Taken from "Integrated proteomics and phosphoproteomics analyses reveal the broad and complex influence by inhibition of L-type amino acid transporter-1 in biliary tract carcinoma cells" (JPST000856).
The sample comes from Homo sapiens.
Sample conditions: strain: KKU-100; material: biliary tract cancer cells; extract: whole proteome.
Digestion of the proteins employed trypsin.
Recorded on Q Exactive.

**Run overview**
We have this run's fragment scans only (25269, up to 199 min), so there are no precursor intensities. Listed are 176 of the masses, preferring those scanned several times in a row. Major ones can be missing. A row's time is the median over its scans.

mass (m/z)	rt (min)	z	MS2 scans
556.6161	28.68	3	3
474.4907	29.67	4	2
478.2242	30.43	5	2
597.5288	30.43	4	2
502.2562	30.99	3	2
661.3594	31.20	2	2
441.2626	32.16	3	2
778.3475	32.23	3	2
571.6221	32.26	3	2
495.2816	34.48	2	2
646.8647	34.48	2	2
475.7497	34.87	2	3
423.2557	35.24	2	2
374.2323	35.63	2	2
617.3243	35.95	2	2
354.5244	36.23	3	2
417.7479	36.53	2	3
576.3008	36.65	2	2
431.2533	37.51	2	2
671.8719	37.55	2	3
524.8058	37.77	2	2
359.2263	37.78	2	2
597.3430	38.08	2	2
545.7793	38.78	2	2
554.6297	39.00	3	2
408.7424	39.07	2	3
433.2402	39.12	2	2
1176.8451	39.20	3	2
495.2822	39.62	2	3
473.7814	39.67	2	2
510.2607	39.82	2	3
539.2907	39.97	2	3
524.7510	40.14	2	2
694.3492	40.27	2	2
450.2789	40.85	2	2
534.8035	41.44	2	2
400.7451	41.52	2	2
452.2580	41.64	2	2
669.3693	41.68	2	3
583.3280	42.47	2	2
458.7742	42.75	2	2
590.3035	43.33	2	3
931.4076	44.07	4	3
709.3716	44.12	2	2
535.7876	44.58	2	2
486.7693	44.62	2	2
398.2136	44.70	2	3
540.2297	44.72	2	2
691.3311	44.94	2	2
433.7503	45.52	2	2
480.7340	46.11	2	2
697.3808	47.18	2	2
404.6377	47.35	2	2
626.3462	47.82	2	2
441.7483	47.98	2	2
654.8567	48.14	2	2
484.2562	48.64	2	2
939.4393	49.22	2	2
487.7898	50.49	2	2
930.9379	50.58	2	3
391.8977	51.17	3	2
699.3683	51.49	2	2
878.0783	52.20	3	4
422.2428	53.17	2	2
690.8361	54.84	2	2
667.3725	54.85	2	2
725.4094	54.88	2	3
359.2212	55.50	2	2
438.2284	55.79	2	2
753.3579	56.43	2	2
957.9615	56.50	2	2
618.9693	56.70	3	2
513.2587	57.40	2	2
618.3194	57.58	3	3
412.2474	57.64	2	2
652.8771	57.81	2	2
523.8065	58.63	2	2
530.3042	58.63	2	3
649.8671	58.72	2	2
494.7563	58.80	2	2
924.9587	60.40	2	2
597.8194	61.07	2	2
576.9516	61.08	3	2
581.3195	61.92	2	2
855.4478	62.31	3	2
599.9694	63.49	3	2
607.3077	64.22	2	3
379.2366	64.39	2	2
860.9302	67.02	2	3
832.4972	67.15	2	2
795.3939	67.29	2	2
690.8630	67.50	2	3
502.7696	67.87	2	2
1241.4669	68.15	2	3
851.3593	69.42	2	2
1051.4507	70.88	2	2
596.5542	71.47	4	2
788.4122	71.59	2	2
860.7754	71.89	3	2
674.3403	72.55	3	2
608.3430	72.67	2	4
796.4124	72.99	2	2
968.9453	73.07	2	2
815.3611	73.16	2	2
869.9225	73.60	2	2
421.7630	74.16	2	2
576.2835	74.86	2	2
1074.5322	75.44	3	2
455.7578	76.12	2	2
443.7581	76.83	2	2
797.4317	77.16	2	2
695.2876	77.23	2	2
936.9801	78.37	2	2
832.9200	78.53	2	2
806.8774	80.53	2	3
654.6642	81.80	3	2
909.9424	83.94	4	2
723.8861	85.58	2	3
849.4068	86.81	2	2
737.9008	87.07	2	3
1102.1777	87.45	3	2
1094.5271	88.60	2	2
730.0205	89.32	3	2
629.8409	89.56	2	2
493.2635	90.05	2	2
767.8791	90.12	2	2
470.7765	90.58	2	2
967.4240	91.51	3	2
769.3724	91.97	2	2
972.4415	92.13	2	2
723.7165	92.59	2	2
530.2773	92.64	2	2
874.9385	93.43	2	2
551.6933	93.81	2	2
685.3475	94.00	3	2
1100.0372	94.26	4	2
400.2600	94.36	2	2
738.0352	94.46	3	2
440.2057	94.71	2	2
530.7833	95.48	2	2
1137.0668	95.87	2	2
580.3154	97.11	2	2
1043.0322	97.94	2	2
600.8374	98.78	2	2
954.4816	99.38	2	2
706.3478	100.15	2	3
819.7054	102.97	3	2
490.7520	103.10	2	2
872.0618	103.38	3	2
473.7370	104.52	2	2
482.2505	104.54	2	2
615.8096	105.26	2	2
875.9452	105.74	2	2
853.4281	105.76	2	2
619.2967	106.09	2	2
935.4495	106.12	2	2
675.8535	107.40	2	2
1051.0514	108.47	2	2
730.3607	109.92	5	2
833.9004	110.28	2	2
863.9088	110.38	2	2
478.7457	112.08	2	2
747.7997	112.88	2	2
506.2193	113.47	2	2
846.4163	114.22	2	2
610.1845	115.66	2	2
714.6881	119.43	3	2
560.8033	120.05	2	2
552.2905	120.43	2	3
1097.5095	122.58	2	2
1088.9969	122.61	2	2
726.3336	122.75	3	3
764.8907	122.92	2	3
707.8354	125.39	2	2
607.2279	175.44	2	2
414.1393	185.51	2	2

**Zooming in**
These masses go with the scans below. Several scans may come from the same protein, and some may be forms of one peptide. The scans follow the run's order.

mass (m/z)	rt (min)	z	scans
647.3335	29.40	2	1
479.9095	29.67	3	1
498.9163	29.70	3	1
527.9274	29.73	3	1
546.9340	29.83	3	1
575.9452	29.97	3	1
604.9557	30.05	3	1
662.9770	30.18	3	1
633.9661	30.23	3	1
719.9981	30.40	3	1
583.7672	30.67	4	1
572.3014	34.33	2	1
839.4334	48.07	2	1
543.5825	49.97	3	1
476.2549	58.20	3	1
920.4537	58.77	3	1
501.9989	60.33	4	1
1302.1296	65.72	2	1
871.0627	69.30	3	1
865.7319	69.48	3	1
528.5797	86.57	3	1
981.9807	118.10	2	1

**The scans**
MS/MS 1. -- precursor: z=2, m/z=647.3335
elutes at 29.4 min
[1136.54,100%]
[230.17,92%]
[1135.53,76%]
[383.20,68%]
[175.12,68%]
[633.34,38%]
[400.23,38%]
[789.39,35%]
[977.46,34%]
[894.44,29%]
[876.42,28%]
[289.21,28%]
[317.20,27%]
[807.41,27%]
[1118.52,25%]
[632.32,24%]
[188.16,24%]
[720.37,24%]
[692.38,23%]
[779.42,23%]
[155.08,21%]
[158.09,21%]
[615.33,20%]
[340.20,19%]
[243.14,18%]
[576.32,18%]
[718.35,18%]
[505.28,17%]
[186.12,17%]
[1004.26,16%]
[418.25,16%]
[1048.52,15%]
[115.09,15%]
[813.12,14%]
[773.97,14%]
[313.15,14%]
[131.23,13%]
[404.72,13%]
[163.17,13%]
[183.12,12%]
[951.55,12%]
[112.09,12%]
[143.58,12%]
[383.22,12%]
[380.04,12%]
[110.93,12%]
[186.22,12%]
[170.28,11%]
Peptide candidates:
1) [TMT6plex]-STSAGSSSPGAR - very high
Peaks accounted for: 175.12 y1, 400.23 y4, 718.35 y8, 789.39 y9, 876.42 y10, 977.46 y11, 317.20 b1, 418.25 b2, 505.28 b3, 576.32 b4, 633.34 b5, 720.37 b6, 807.41 b7, 894.44 b8, 1048.52 b10, 158.09 y1-17, 383.20 y4-17, 615.33 b5-18, 289.21 a1, 692.38 a6, 779.42 a7, 155.08 PG internal, 313.15 SPGA internal, 112.09 immonium R-17, 230.17 cleaved tag

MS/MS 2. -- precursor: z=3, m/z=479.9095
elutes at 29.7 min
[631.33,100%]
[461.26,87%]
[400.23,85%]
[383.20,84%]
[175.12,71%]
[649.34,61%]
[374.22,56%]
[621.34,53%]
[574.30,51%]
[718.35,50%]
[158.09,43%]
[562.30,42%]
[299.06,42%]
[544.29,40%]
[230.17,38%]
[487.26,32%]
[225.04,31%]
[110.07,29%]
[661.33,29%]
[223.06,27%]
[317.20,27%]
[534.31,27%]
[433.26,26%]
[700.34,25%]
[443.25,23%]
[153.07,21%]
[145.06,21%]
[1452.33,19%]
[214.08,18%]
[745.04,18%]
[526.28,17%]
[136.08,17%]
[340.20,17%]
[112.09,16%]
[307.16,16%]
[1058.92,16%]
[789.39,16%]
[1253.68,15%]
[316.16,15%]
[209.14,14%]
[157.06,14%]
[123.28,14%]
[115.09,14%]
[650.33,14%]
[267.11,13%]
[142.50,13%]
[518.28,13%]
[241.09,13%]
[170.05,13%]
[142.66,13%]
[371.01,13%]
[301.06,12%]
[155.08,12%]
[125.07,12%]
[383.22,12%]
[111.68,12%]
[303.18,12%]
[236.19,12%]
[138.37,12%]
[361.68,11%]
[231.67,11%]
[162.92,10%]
Compared with scan 1, the neutral mass is about 144.05 Da heavier. The peaks in common include scan 1's b1, y1, y4, y8 and y9. Shifted by that mass: scan 1's b2 to 562.30 (b4 here), b3 to 649.34 (b5 here).
Peptide candidates:
1) [TMT6plex]-SGSTSAGSSSPGAR - very high
Peaks accounted for: 175.12 y1, 303.18 y3, 400.23 y4, 487.26 y5, 574.30 y6, 661.33 y7, 718.35 y8, 789.39 y9, 317.20 b1, 374.22 b2, 461.26 b3, 562.30 b4, 649.34 b5, 158.09 y1-17, 383.20 y4-17, 700.34 y8-18, 443.25 b3-18, 544.29 b4-18, 631.33 b5-18, 433.26 a3, 534.31 a4, 621.34 a5, 145.06 GS internal, 155.08 PG internal, 112.09 immonium R-17, 230.17 cleaved tag

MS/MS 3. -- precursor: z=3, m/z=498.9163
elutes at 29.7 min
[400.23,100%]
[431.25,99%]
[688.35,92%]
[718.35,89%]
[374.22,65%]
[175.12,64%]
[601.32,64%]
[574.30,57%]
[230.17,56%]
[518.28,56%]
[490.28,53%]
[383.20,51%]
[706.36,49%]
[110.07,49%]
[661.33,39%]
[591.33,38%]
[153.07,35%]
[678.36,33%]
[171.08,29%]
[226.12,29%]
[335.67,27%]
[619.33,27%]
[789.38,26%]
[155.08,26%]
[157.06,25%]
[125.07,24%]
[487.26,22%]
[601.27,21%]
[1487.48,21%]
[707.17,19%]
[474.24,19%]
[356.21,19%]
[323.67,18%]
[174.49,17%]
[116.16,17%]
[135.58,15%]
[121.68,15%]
Compared with scan 2, the neutral mass is about 57.02 Da heavier. The peaks in common include that scan's y1, y4, y5, y6, y7, y8 and y9. Shifted by that mass: that scan's b1 to 374.22 (b2 here), b2 to 431.25 (b3 here), b3 to 518.28 (b4 here), b4 to 619.33 (b5 here), b5 to 706.36 (b6 here).
Peptide candidates:
1) [TMT6plex]-GSGSTSAGSSSPGAR - very high
Peaks accounted for: 175.12 y1, 400.23 y4, 487.26 y5, 574.30 y6, 661.33 y7, 718.35 y8, 789.38 y9, 374.22 b2, 431.25 b3, 518.28 b4, 619.33 b5, 706.36 b6, 383.20 y4-17, 356.21 b2-18, 601.32 b5-18, 688.35 b6-18, 490.28 a4, 591.33 a5, 678.36 a6, 155.08 PG internal, 226.12 PGA internal, 230.17 cleaved tag

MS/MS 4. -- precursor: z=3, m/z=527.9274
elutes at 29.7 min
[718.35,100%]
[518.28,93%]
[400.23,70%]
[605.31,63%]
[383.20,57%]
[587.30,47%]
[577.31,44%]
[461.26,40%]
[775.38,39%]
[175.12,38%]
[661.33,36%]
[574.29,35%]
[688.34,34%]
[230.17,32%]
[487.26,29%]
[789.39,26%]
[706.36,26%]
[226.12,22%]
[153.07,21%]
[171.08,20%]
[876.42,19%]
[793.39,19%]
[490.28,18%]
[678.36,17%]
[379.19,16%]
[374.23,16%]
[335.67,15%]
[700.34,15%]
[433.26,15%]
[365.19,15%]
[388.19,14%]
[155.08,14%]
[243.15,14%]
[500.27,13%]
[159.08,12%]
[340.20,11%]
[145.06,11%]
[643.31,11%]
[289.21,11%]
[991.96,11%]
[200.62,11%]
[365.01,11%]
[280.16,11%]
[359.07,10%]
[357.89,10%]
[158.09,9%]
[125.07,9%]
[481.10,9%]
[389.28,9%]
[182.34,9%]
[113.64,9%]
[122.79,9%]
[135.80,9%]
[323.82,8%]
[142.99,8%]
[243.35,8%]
Compared with scan 3, the neutral mass is about 87.03 Da heavier. The peaks in common include scan 3's y1, y4, y5, y6, y7, y8 and y9. Moved by the same mass: that scan's b2 to 461.26 (b3 here), b3 to 518.28 (b4 here), b4 to 605.31 (b5 here), b5 to 706.36 (b6 here), b6 to 793.39 (b7 here).
Peptide candidates:
1) [TMT6plex]-SGSGSTSAGSSSPGAR - very high
Peaks accounted for: 175.12 y1, 400.23 y4, 200.62 y4^2, 487.26 y5, 574.29 y6, 661.33 y7, 718.35 y8, 789.39 y9, 876.42 y10, 374.23 b2, 461.26 b3, 518.28 b4, 605.31 b5, 706.36 b6, 793.39 b7, 158.09 y1-17, 383.20 y4-17, 643.31 y7-18, 700.34 y8-18, 500.27 b4-18, 587.30 b5-18, 688.34 b6-18, 775.38 b7-18, 289.21 a1, 433.26 a3, 490.28 a4, 577.31 a5, 678.36 a6, 145.06 GS internal, 155.08 PG internal, 159.08 SA internal, 226.12 PGA internal, 230.17 cleaved tag

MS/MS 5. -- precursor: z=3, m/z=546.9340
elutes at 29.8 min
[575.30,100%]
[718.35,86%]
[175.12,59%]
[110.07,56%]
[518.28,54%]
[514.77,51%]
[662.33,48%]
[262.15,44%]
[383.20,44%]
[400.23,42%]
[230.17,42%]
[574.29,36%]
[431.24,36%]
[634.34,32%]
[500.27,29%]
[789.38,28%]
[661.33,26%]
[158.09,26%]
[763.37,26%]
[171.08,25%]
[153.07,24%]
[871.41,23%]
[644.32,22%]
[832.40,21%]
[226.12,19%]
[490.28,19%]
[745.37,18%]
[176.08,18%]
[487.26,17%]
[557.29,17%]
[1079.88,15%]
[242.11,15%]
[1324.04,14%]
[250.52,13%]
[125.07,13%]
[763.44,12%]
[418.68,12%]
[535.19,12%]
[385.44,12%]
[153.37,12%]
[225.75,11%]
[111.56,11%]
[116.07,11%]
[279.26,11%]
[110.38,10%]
Against scan 4, the neutral mass is about 57.02 Da heavier. The peaks in common include that scan's y1, y4, y5, y6, y7, y8 and y9. Shifted by that mass: scan 4's b2 to 431.24 (b3 here), b3 to 518.28 (b4 here), b4 to 575.30 (b5 here), b5 to 662.33 (b6 here), b6 to 763.37 (b7 here).
Peptide candidates:
1) [TMT6plex]-GSGSGSTSAGSSSPGAR - very high
Peaks accounted for: 175.12 y1, 400.23 y4, 487.26 y5, 574.29 y6, 661.33 y7, 718.35 y8, 789.38 y9, 431.24 b3, 518.28 b4, 575.30 b5, 662.33 b6, 763.37 b7, 158.09 y1-17, 383.20 y4-17, 500.27 b4-18, 557.29 b5-18, 644.32 b6-18, 745.37 b7-18, 832.40 b8-18, 490.28 a4, 634.34 a6, 226.12 PGA internal, 242.11 SPG internal, 230.17 cleaved tag

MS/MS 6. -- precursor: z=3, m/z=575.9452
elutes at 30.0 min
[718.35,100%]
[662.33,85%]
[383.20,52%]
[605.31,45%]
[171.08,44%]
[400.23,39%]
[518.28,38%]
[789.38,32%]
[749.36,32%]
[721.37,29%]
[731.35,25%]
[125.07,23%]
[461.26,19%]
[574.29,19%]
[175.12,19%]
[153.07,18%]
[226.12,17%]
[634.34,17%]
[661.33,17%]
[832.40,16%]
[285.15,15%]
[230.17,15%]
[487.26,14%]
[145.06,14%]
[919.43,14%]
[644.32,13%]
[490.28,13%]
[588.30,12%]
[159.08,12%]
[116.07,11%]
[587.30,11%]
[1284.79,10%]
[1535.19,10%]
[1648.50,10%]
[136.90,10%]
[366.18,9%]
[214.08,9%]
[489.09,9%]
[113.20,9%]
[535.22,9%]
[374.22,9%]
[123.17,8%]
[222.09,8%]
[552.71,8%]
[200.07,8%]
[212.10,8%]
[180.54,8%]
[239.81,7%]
Compared with scan 5, the neutral mass is about 87.03 Da heavier. The peaks in common include that scan's y1, y4, y5, y6, y7, y8 and y9. Shifted by that mass: scan 5's b3 to 518.28 (b4 here), b4 to 605.31 (b5 here), b5 to 662.33 (b6 here), b6 to 749.36 (b7 here).
Peptide candidates:
1) [TMT6plex]-SGSGSGSTSAGSSSPGAR - very high
Peaks accounted for: 175.12 y1, 400.23 y4, 487.26 y5, 574.29 y6, 661.33 y7, 718.35 y8, 789.38 y9, 374.22 b2, 461.26 b3, 518.28 b4, 605.31 b5, 662.33 b6, 749.36 b7, 383.20 y4-17, 587.30 b5-18, 644.32 b6-18, 731.35 b7-18, 832.40 b8-18, 919.43 b9-18, 490.28 a4, 634.34 a6, 721.37 a7, 145.06 GS internal, 159.08 SA internal, 226.12 PGA internal, 230.17 cleaved tag

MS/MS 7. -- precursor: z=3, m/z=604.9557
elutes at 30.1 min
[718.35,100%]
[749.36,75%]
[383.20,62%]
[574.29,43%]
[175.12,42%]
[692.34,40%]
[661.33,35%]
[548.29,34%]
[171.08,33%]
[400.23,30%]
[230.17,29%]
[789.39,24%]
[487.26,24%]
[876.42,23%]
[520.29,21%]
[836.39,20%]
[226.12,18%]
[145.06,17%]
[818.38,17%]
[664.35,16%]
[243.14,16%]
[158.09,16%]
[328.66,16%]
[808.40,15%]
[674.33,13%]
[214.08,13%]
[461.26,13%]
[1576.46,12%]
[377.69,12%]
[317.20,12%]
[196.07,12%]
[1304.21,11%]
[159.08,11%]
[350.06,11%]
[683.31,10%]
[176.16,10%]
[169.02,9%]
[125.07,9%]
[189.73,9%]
Relative to scan 6, this peptide measures about 87.03 Da heavier. The peaks in common include scan 6's y1, y4, y5, y6, y7, y8 and y9. Shifted by that mass: scan 6's b2 to 461.26 (b3 here), b3 to 548.29 (b4 here), b5 to 692.34 (b6 here), b6 to 749.36 (b7 here), b7 to 836.39 (b8 here).
Peptide candidates:
1) [TMT6plex]-SSGSGSGSTSAGSSSPGAR - very high
Peaks accounted for: 175.12 y1, 400.23 y4, 487.26 y5, 574.29 y6, 661.33 y7, 718.35 y8, 789.39 y9, 876.42 y10, 317.20 b1, 461.26 b3, 548.29 b4, 692.34 b6, 749.36 b7, 836.39 b8, 158.09 y1-17, 383.20 y4-17, 674.33 b6-18, 818.38 b8-18, 520.29 a4, 664.35 a6, 808.40 a8, 145.06 SG internal, 159.08 SA internal, 226.12 PGA internal, 230.17 cleaved tag

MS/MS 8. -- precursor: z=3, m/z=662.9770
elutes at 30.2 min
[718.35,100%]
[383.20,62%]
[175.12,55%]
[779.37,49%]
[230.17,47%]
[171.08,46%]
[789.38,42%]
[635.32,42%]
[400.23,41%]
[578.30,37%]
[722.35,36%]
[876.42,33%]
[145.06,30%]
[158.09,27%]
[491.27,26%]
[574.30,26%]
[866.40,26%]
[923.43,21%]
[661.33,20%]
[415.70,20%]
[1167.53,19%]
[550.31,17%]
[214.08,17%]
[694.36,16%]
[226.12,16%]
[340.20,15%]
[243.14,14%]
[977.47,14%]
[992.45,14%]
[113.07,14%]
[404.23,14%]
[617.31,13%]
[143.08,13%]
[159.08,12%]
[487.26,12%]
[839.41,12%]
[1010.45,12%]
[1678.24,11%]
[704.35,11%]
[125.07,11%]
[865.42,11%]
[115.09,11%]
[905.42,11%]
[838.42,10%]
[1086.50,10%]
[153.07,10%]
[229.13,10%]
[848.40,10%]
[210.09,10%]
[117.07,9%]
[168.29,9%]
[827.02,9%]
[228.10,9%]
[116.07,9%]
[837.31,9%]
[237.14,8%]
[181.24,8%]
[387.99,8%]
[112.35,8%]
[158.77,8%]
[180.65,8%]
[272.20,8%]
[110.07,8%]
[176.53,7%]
Against scan 7, this peptide measures about 174.06 Da heavier. Recurring here: that scan's y1, y4, y5, y6, y7, y8, y9 and y10. Moved by the same mass: scan 7's b1 to 491.27 (b3 here), b3 to 635.32 (b5 here), b4 to 722.35 (b6 here), b6 to 866.40 (b8 here), b7 to 923.43 (b9 here).
Peptide candidates:
1) [TMT6plex]-SSSSGSGSGSTSAGSSSPGAR - very high
Peaks accounted for: 175.12 y1, 400.23 y4, 487.26 y5, 574.30 y6, 661.33 y7, 718.35 y8, 789.38 y9, 876.42 y10, 977.47 y11, 404.23 b2, 491.27 b3, 578.30 b4, 635.32 b5, 722.35 b6, 779.37 b7, 866.40 b8, 923.43 b9, 1010.45 b10, 158.09 y1-17, 229.13 y2-17, 383.20 y4-17, 617.31 b5-18, 704.35 b6-18, 848.40 b8-18, 905.42 b9-18, 992.45 b10-18, 550.31 a4, 694.36 a6, 838.42 a8, 117.07 SG-28 internal, 145.06 SG internal, 159.08 SA internal, 226.12 PGA internal, 230.17 cleaved tag

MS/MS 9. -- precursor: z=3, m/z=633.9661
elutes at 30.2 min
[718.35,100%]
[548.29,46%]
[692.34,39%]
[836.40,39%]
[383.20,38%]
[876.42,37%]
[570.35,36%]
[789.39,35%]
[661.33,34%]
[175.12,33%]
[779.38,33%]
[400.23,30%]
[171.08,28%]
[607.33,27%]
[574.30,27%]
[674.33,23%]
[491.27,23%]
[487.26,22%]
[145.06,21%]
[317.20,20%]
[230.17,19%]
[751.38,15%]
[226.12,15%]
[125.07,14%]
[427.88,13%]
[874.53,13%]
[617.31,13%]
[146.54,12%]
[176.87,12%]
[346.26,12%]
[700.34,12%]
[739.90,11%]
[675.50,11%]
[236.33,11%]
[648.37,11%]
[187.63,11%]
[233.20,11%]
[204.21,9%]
Compared with scan 7, the neutral mass is about 87.03 Da heavier. Shared peaks include scan 7's y1, y4, y5, y6, y7, y8, y9 and y10. Moved by the same mass: that scan's b3 to 548.29 (b4 here), b6 to 779.38 (b7 here), b7 to 836.40 (b8 here).
Peptide candidates:
1) [TMT6plex]-SSSGSGSGSTSAGSSSPGAR - very high
Peaks accounted for: 175.12 y1, 400.23 y4, 487.26 y5, 574.30 y6, 661.33 y7, 718.35 y8, 789.39 y9, 876.42 y10, 317.20 b1, 491.27 b3, 548.29 b4, 692.34 b6, 779.38 b7, 836.40 b8, 383.20 y4-17, 700.34 y8-18, 617.31 b5-18, 674.33 b6-18, 751.38 a7, 145.06 SG internal, 226.12 PGA internal, 230.17 cleaved tag

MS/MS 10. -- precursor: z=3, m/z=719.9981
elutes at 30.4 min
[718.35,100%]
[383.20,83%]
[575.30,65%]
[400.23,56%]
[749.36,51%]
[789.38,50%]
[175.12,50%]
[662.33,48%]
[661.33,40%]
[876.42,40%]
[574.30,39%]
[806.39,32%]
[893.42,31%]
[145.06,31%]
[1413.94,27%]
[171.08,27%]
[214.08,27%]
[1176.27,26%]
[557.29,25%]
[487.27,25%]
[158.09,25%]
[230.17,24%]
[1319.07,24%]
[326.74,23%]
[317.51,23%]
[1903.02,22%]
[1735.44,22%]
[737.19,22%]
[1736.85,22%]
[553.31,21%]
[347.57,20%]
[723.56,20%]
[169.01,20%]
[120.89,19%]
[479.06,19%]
Relative to scan 8, the neutral mass is about 171.06 Da heavier. Recurring here: scan 8's y1, y4, y5, y6, y7, y8, y9 and y10. Moved by the same mass: scan 8's b2 to 575.30 (b4 here), b3 to 662.33 (b5 here), b4 to 749.36 (b6 here), b5 to 806.39 (b7 here), b6 to 893.42 (b8 here).
Peptide candidates:
1) [TMT6plex]-GNSSSSGSGSGSTSAGSSSPGAR - very high
Peaks accounted for: 175.12 y1, 400.23 y4, 487.27 y5, 574.30 y6, 661.33 y7, 718.35 y8, 789.38 y9, 876.42 y10, 575.30 b4, 662.33 b5, 749.36 b6, 806.39 b7, 893.42 b8, 158.09 y1-17, 383.20 y4-17, 557.29 b4-18, 145.06 SG internal, 230.17 cleaved tag

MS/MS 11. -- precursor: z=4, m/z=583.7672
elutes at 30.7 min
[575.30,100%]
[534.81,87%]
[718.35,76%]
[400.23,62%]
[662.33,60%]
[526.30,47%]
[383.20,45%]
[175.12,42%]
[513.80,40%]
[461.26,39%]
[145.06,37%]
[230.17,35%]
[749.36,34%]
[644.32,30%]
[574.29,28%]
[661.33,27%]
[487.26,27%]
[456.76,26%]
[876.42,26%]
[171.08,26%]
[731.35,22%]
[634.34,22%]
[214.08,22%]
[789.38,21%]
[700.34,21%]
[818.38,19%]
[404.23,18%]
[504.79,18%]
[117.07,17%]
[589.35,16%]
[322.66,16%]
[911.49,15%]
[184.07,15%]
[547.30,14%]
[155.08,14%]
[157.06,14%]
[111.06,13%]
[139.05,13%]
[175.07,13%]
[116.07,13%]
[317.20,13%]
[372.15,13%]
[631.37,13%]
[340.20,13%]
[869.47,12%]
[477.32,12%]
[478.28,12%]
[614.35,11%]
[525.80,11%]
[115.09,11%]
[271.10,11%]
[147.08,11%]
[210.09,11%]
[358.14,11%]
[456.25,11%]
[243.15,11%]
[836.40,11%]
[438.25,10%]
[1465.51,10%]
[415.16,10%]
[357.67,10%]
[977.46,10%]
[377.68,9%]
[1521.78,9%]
Against scan 10, the neutral mass is about 174.07 Da heavier. Shared peaks include that scan's y1, y4, y5, y6, y7, y8, y9 and y10. Moved by the same mass: that scan's b4 to 749.36 (b6 here), b5 to 836.40 (b7 here).
Peptide candidates:
1) [TMT6plex]-SSGNSSSSGSGSGSTSAGSSSPGAR - very high
Peaks accounted for: 175.12 y1, 400.23 y4, 487.26 y5, 574.29 y6, 661.33 y7, 718.35 y8, 789.38 y9, 876.42 y10, 977.46 y11, 317.20 b1, 404.23 b2, 461.26 b3, 575.30 b4, 662.33 b5, 749.36 b6, 836.40 b7, 383.20 y4-17, 700.34 y8-18, 644.32 b5-18, 731.35 b6-18, 818.38 b7-18, 547.30 a4, 634.34 a5, 117.07 SG-28 internal, 145.06 SG internal, 147.08 SS-28 internal, 155.08 PG internal, 157.06 SS-18 internal, 175.07 SS internal, 230.17 cleaved tag

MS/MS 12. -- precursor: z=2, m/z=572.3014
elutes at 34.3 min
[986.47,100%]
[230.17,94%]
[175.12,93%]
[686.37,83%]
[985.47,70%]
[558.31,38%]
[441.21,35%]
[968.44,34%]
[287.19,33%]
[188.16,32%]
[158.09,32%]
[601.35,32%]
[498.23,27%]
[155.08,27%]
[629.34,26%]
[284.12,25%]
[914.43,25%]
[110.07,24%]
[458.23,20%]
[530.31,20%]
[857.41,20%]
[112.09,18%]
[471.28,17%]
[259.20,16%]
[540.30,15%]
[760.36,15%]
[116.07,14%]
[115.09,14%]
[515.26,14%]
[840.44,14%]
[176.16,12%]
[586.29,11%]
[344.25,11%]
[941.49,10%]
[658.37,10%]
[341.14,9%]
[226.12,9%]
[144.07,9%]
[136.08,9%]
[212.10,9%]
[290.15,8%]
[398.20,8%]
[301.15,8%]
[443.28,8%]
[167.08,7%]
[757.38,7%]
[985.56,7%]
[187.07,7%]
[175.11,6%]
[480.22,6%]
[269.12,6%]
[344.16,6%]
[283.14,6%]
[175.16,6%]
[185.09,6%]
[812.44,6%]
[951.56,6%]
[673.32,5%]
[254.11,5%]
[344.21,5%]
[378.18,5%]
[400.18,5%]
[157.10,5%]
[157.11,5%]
Peptide candidates:
1) [TMT6plex]-GPSSAGPGER - very high
Peaks accounted for: 175.12 y1, 458.23 y4, 515.26 y5, 586.29 y6, 673.32 y7, 760.36 y8, 857.41 y9, 287.19 b1, 471.28 b3, 558.31 b4, 629.34 b5, 686.37 b6, 840.44 b8, 157.11 y1-18, 158.09 y1-17, 344.16 y3-17, 441.21 y4-17, 498.23 y5-17, 540.30 b4-18, 259.20 a1, 443.28 a3, 530.31 a4, 601.35 a5, 658.37 a6, 812.44 a8, 155.08 GP internal, 157.10 PS-28 internal, 167.08 PS-18 internal, 185.09 PS internal, 187.07 GE internal, 212.10 GPG internal, 226.12 AGP internal, 283.14 AGPG internal, 284.12 PGE internal, 341.14 GPGE internal, 400.18 PSSAG internal, 112.09 immonium R-17, 230.17 cleaved tag

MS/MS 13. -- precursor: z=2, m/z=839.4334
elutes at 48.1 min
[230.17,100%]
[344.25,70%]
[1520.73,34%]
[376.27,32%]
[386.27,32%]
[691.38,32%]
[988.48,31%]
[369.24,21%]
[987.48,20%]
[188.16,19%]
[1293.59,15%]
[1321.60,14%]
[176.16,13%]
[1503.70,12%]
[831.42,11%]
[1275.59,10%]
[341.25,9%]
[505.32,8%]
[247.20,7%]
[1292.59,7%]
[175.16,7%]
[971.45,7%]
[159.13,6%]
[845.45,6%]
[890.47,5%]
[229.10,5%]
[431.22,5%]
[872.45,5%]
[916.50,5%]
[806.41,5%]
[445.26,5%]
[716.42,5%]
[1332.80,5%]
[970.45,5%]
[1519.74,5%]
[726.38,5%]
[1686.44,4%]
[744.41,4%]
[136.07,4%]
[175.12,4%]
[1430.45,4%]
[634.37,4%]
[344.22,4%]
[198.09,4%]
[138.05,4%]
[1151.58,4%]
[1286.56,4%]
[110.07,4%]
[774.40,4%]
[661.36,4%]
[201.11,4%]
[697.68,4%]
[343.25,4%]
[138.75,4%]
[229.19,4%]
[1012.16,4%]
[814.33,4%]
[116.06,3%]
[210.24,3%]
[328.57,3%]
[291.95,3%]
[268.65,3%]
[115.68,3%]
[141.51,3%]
Peptide candidates:
1) [TMT6plex]-RPMEEDGEEK[TMT6plex] - very high
Peaks accounted for: 376.27 y1, 505.32 y2, 691.38 y4, 806.41 y5, 1292.59 y9, 386.27 b1, 872.45 b5, 987.48 b6, 726.38 b4-17, 970.45 b6-17, 230.17 cleaved tag

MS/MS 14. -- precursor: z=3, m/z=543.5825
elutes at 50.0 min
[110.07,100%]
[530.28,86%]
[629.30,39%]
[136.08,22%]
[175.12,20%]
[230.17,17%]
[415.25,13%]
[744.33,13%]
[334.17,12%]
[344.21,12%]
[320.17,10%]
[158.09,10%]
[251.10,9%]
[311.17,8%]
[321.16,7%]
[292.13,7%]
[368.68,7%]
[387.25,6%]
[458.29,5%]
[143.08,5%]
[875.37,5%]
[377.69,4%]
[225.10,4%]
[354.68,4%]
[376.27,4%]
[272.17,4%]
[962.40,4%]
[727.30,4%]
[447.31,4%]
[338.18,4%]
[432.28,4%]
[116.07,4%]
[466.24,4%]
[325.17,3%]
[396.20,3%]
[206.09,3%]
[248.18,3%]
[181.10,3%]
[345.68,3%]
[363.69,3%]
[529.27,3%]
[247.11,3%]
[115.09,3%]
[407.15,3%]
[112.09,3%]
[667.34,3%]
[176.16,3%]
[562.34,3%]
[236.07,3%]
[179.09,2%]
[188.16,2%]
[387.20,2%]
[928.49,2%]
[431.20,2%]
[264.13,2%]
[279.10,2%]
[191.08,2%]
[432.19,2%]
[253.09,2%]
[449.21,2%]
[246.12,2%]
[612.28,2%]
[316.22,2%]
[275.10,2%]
Peptide candidates:
1) [TMT6plex]-NADHSMN[Deamidated]YQYR - very high
Peaks accounted for: 175.12 y1, 338.18 y2, 466.24 y3, 629.30 y4, 744.33 y5, 875.37 y6, 962.40 y7, 344.21 b1, 415.25 b2, 530.28 b3, 667.34 b4, 334.17 b4^2, 377.69 b5^2, 158.09 y1-17, 320.17 y2-18, 321.16 y2-17, 449.21 y3-17, 612.28 y4-17, 727.30 y5-17, 325.17 b4-18^2, 368.68 b5-18^2, 316.22 a1, 387.25 a2, 225.10 HS internal, 251.10 N[Deamidated]Y-28 internal, 253.09 DH internal, 264.13 YQ-28 internal, 279.10 N[Deamidated]Y internal, 292.13 YQ internal, 407.15 N[Deamidated]YQ internal, 110.07 immonium H, 112.09 immonium R-17, 136.08 immonium Y, 230.17 cleaved tag

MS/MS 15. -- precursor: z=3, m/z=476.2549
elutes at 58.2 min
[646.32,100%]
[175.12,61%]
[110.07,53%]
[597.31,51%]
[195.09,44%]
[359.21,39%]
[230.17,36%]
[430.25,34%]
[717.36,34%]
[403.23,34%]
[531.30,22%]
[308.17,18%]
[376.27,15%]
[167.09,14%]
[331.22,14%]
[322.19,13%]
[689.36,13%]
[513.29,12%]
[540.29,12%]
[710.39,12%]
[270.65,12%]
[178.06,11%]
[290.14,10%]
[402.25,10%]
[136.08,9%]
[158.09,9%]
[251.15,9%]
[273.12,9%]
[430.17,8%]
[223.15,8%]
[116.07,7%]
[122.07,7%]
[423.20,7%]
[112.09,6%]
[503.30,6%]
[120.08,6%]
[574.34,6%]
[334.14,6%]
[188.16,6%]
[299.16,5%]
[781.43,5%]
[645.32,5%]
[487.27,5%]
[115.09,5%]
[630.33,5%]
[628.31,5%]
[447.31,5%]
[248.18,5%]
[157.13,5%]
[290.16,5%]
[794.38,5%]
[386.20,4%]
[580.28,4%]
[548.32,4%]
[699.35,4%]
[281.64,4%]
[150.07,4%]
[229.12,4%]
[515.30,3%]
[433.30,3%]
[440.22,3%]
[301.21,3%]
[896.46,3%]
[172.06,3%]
Peptide candidates:
1) [TMT6plex]-EATDAIGHLDR - very high
Peaks accounted for: 175.12 y1, 290.14 y2, 403.23 y3, 540.29 y4, 270.65 y4^2, 597.31 y5, 299.16 y5^2, 710.39 y6, 781.43 y7, 896.46 y8, 359.21 b1, 430.25 b2, 531.30 b3, 646.32 b4, 717.36 b5, 158.09 y1-17, 273.12 y2-17, 386.20 y3-17, 580.28 y5-17, 513.29 b3-18, 628.31 b4-18, 699.35 b5-18, 331.22 a1, 402.25 a2, 503.30 a3, 689.36 a5, 167.09 GH-28 internal, 195.09 GH internal, 223.15 HL-28 internal, 229.12 LD internal, 251.15 HL internal, 308.17 IGH internal, 423.20 GHLD internal, 110.07 immonium H, 112.09 immonium R-17, 230.17 cleaved tag

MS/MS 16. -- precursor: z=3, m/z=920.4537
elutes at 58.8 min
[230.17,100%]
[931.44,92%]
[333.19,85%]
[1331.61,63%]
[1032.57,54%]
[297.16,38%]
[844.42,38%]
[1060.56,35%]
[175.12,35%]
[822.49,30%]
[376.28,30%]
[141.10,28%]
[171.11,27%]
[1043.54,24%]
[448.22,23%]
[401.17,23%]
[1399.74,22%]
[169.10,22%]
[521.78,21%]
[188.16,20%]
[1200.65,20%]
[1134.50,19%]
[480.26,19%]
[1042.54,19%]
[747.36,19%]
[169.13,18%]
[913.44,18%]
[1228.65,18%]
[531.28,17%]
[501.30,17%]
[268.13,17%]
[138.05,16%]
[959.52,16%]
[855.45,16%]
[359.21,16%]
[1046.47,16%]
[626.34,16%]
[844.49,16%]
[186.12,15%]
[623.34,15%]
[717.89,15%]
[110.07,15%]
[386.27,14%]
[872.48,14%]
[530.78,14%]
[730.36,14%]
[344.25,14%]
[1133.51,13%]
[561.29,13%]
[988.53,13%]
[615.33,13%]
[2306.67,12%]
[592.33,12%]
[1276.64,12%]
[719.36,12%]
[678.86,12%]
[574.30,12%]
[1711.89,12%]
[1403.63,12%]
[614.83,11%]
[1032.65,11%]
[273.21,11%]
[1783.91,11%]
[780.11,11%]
Peptide candidates:
1) [TMT6plex]-RDAAASASTPAQAPTSDSPVAEDASR with an M+1 precursor - very high
Peaks accounted for: 175.12 y1, 333.19 y3, 448.22 y4, 747.36 y7, 844.42 y8, 931.44 y9, 1046.47 y10, 1133.51 y11, 1331.61 y13, 386.27 b1, 501.30 b2, 872.48 b7, 959.52 b8, 480.26 b8^2, 1060.56 b9, 530.78 b9^2, 1228.65 b11, 614.83 b11^2, 678.86 b12^2, 913.44 y9-18, 626.34 b4-17, 855.45 b7-17, 1042.54 b9-18, 1043.54 b9-17, 521.78 b9-18^2, 844.49 a7, 1032.57 a9, 1200.65 a11, 141.10 PA-28 internal, 169.10 PA internal, 171.11 VA internal, 297.16 PAQ internal, 401.17 PTSD internal, 230.17 cleaved tag, 531.28 b9^2 isotope, 615.33 b11^2 isotope, 1134.50 y11 isotope

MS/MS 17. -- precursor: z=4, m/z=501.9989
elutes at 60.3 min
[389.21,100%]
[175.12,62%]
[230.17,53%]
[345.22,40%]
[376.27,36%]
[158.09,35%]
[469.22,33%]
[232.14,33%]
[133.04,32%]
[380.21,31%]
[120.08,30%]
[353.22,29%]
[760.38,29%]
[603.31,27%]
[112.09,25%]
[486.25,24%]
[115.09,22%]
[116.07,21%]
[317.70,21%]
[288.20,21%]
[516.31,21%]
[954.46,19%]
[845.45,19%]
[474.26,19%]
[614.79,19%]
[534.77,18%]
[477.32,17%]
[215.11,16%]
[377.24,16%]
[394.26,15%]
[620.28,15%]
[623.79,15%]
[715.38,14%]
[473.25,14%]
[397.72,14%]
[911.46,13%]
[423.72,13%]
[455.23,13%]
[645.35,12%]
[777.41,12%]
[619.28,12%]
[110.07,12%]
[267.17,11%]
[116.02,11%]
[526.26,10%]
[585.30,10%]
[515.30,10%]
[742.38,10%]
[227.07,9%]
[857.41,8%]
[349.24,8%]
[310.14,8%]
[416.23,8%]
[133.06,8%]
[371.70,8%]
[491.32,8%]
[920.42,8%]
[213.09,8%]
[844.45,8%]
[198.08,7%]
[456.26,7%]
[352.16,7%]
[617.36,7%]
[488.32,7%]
Peptide candidates:
1) [TMT6plex]-FREDC[Carbamidomethyl]PPDREELGR - very high
Peaks accounted for: 175.12 y1, 232.14 y2, 345.22 y3, 474.26 y4, 603.31 y5, 380.21 y6^2, 486.25 y8^2, 534.77 y9^2, 614.79 y10^2, 377.24 b1, 267.17 b2^2, 777.41 b4, 389.21 b4^2, 469.22 b5^2, 623.79 b8^2, 158.09 y1-17, 215.11 y2-17, 456.26 y4-18, 585.30 y5-18, 742.38 y6-17, 371.70 y6-17^2, 857.41 y7-17, 954.46 y8-17, 526.26 y9-17^2, 516.31 b2-17, 645.35 b3-17, 760.38 b4-17, 920.42 b5-17, 349.24 a1, 213.09 PD internal, 310.14 PPD internal, 112.09 immonium R-17, 120.08 immonium F, 133.04 immonium C(cam), 230.17 cleaved tag

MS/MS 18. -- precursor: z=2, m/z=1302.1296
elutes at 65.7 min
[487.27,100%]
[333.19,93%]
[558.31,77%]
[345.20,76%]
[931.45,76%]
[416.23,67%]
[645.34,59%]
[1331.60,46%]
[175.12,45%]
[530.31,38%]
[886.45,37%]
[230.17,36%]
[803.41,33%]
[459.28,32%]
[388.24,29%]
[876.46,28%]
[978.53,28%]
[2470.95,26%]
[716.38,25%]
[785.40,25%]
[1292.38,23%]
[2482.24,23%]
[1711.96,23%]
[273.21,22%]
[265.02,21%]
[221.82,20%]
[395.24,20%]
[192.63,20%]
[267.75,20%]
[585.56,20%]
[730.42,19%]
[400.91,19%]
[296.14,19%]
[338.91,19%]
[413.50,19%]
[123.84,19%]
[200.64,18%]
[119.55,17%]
Peptide candidates:
1) [TMT6plex]-DAAASASTPAQAPTSDSPVAEDASR with an M+1 precursor - high
Peaks accounted for: 175.12 y1, 333.19 y3, 931.45 y9, 1331.60 y13, 345.20 b1, 416.23 b2, 487.27 b3, 558.31 b4, 645.34 b5, 716.38 b6, 803.41 b7, 785.40 b7-18, 886.45 b8-18, 388.24 a2, 459.28 a3, 530.31 a4, 230.17 cleaved tag

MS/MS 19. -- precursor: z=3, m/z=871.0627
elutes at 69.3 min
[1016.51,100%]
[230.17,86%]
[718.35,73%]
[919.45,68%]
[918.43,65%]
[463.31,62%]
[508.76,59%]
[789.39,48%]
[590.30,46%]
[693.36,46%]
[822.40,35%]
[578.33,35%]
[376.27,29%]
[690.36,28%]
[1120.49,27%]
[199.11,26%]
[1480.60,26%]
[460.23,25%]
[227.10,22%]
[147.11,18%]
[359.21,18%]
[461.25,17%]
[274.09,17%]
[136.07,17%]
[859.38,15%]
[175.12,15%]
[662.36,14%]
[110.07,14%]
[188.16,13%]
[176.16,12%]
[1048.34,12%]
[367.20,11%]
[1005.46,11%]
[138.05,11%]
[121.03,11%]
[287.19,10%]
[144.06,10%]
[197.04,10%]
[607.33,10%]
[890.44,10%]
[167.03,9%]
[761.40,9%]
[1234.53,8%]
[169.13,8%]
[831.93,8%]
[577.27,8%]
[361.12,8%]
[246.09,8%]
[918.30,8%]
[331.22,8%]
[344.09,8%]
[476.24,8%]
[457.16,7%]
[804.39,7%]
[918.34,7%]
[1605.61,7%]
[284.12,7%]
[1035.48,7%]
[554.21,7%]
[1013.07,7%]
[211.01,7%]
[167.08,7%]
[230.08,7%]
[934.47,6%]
Peptide candidates:
1) [TMT6plex]-GSSEQAESDNM[Oxidation]DVPPEDDSK[TMT6plex] - very high
Peaks accounted for: 376.27 y1, 463.31 y2, 578.33 y3, 693.36 y4, 822.40 y5, 919.45 y6, 460.23 y6^2, 1016.51 y7, 508.76 y7^2, 287.19 b1, 461.25 b3, 590.30 b4, 718.35 b5, 789.39 b6, 918.43 b7, 1005.46 b8, 1120.49 b9, 1234.53 b10, 804.39 y5-18, 690.36 a5, 761.40 a6, 890.44 a7, 199.11 PE-28 internal, 227.10 PE internal, 230.08 DN internal, 457.16 PEDD internal, 554.21 PPEDD internal, 230.17 cleaved tag

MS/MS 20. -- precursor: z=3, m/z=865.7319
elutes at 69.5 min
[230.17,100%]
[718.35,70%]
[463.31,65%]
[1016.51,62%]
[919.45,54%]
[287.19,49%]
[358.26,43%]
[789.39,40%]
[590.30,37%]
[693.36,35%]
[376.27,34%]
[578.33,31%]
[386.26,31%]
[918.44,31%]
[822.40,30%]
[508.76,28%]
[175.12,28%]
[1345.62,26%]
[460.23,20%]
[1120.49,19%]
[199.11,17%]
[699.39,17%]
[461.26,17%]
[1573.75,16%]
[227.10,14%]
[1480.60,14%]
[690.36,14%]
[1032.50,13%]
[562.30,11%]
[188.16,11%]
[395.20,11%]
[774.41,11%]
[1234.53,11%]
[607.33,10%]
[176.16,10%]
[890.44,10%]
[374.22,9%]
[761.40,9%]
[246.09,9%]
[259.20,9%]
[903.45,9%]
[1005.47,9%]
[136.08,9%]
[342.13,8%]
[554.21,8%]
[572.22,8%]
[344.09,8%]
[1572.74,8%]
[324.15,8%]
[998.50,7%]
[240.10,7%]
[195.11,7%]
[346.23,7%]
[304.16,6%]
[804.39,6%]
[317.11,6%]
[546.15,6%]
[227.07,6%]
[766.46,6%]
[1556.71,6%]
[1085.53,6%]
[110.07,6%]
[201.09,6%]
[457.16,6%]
Compared with scan 19, the neutral mass is about 15.99 Da lighter. Shared peaks include that scan's y2, y3, y4, y5, y6, y6^2, y7 and y7^2.
Peptide candidates:
1) [TMT6plex]-GSSEQAESDNMDVPPEDDSK[TMT6plex] - very high
Peaks accounted for: 376.27 y1, 463.31 y2, 578.33 y3, 693.36 y4, 822.40 y5, 919.45 y6, 460.23 y6^2, 1016.51 y7, 508.76 y7^2, 287.19 b1, 374.22 b2, 461.26 b3, 590.30 b4, 718.35 b5, 789.39 b6, 918.44 b7, 1005.47 b8, 1120.49 b9, 1234.53 b10, 1480.60 b12, 358.26 y1-18, 804.39 y5-18, 998.50 y7-18, 259.20 a1, 346.23 a2, 562.30 a4, 690.36 a5, 761.40 a6, 890.44 a7, 195.11 PP internal, 199.11 PE-28 internal, 201.09 AE internal, 227.10 PE internal, 246.09 NM internal, 317.11 SDN internal, 324.15 PPE internal, 342.13 PED internal, 457.16 PEDD internal, 554.21 PPEDD internal, 230.17 cleaved tag

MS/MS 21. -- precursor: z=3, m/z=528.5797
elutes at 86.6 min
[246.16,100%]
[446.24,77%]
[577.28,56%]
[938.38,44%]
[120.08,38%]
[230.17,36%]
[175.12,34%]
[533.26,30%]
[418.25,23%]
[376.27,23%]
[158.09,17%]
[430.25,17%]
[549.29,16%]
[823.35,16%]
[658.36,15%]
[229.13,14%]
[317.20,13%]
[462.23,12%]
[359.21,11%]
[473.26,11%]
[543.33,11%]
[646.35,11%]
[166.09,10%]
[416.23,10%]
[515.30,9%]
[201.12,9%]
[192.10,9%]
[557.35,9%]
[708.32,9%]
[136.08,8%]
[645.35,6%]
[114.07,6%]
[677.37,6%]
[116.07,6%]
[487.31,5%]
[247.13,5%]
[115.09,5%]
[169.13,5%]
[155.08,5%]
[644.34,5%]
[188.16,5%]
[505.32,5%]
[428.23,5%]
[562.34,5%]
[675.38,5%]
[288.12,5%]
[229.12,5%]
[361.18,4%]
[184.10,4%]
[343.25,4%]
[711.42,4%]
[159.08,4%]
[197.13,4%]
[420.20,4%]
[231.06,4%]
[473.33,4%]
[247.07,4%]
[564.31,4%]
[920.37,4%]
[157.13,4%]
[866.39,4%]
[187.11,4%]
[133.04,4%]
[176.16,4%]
Peptide candidates:
1) [TMT6plex]-SEMMDDLATDAR - very high
Peaks accounted for: 175.12 y1, 246.16 y2, 361.18 y3, 462.23 y4, 533.26 y5, 646.35 y6, 317.20 b1, 446.24 b2, 577.28 b3, 708.32 b4, 823.35 b5, 938.38 b6, 158.09 y1-17, 229.13 y2-17, 428.23 b2-18, 920.37 b6-18, 418.25 a2, 549.29 a3, 201.12 DL-28 internal, 229.12 DL internal, 231.06 DD internal, 247.07 MD internal, 288.12 ATD internal, 230.17 cleaved tag

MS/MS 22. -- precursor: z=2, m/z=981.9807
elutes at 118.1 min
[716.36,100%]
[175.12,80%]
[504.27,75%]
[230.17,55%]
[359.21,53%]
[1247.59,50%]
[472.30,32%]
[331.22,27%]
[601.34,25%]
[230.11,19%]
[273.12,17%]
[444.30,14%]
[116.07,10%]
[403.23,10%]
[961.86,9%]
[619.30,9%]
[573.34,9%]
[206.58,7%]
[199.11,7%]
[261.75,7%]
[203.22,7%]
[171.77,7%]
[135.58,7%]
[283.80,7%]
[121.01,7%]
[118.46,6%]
Peptide candidates:
1) [TMT6plex]-ELEDPESAMLDTLDR - very high
Peaks accounted for: 175.12 y1, 403.23 y3, 504.27 y4, 619.30 y5, 1247.59 y11, 359.21 b1, 472.30 b2, 601.34 b3, 716.36 b4, 273.12 y2-17, 331.22 a1, 444.30 a2, 573.34 a3, 230.17 cleaved tag

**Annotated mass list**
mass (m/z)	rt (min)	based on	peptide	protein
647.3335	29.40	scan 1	[TMT6plex]-STSAGSSSPGAR	ASPH
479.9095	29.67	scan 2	[TMT6plex]-SGSTSAGSSSPGAR	ASPH
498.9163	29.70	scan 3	[TMT6plex]-GSGSTSAGSSSPGAR	ASPH
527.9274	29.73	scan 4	[TMT6plex]-SGSGSTSAGSSSPGAR	ASPH
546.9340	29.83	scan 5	[TMT6plex]-GSGSGSTSAGSSSPGAR	ASPH
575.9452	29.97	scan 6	[TMT6plex]-SGSGSGSTSAGSSSPGAR	ASPH
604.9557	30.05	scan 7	[TMT6plex]-SSGSGSGSTSAGSSSPGAR	ASPH
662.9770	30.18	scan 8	[TMT6plex]-SSSSGSGSGSTSAGSSSPGAR	ASPH
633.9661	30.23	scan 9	[TMT6plex]-SSSGSGSGSTSAGSSSPGAR	ASPH
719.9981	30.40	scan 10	[TMT6plex]-GNSSSSGSGSGSTSAGSSSPGAR	ASPH
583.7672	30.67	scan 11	[TMT6plex]-SSGNSSSSGSGSGSTSAGSSSPGAR	ASPH
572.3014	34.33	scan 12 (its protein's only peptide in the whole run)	[TMT6plex]-GPSSAGPGER	ZNF316 (rests on one peptide)
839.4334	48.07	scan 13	[TMT6plex]-RPMEEDGEEK[TMT6plex]	ILF3
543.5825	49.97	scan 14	[TMT6plex]-NADHSMN[Deamidated]YQYR	ILF3
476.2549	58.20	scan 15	[TMT6plex]-EATDAIGHLDR	ILF3
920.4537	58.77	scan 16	[TMT6plex]-RDAAASASTPAQAPTSDSPVAEDASR with an M+1 precursor	GFER
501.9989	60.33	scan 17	[TMT6plex]-FREDC[Carbamidomethyl]PPDREELGR	GFER
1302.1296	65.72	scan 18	[TMT6plex]-DAAASASTPAQAPTSDSPVAEDASR with an M+1 precursor	GFER
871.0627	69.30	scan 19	[TMT6plex]-GSSEQAESDNM[Oxidation]DVPPEDDSK[TMT6plex]	ILF3
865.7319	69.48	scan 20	[TMT6plex]-GSSEQAESDNMDVPPEDDSK[TMT6plex]	ILF3
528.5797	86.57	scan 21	[TMT6plex]-SEMMDDLATDAR	GFER
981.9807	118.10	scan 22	[TMT6plex]-ELEDPESAMLDTLDR	SPATS2

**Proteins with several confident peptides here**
- Scans 1, 2, 3, 4, 5, 6, 7, 8, 9, 10 and 11: 11 peptides of Aspartyl/asparaginyl beta-hydroxylase (ASPH, Q12797). These scans cover residues 9-33 of its 758 residues.
- Scans 13, 14, 15, 19 and 20: 4 peptides of Interleukin enhancer-binding factor 3 (ILF3, Q12906). These scans cover residues 55-74, 298-308, 372-381 and 884-894 of its 894 residues.
- Scans 16, 17, 18 and 21: 4 peptides of FAD-linked sulfhydryl oxidase ALR (GFER, P55789). These scans cover residues 24-35, 42-67 and 91-104 of its 205 residues.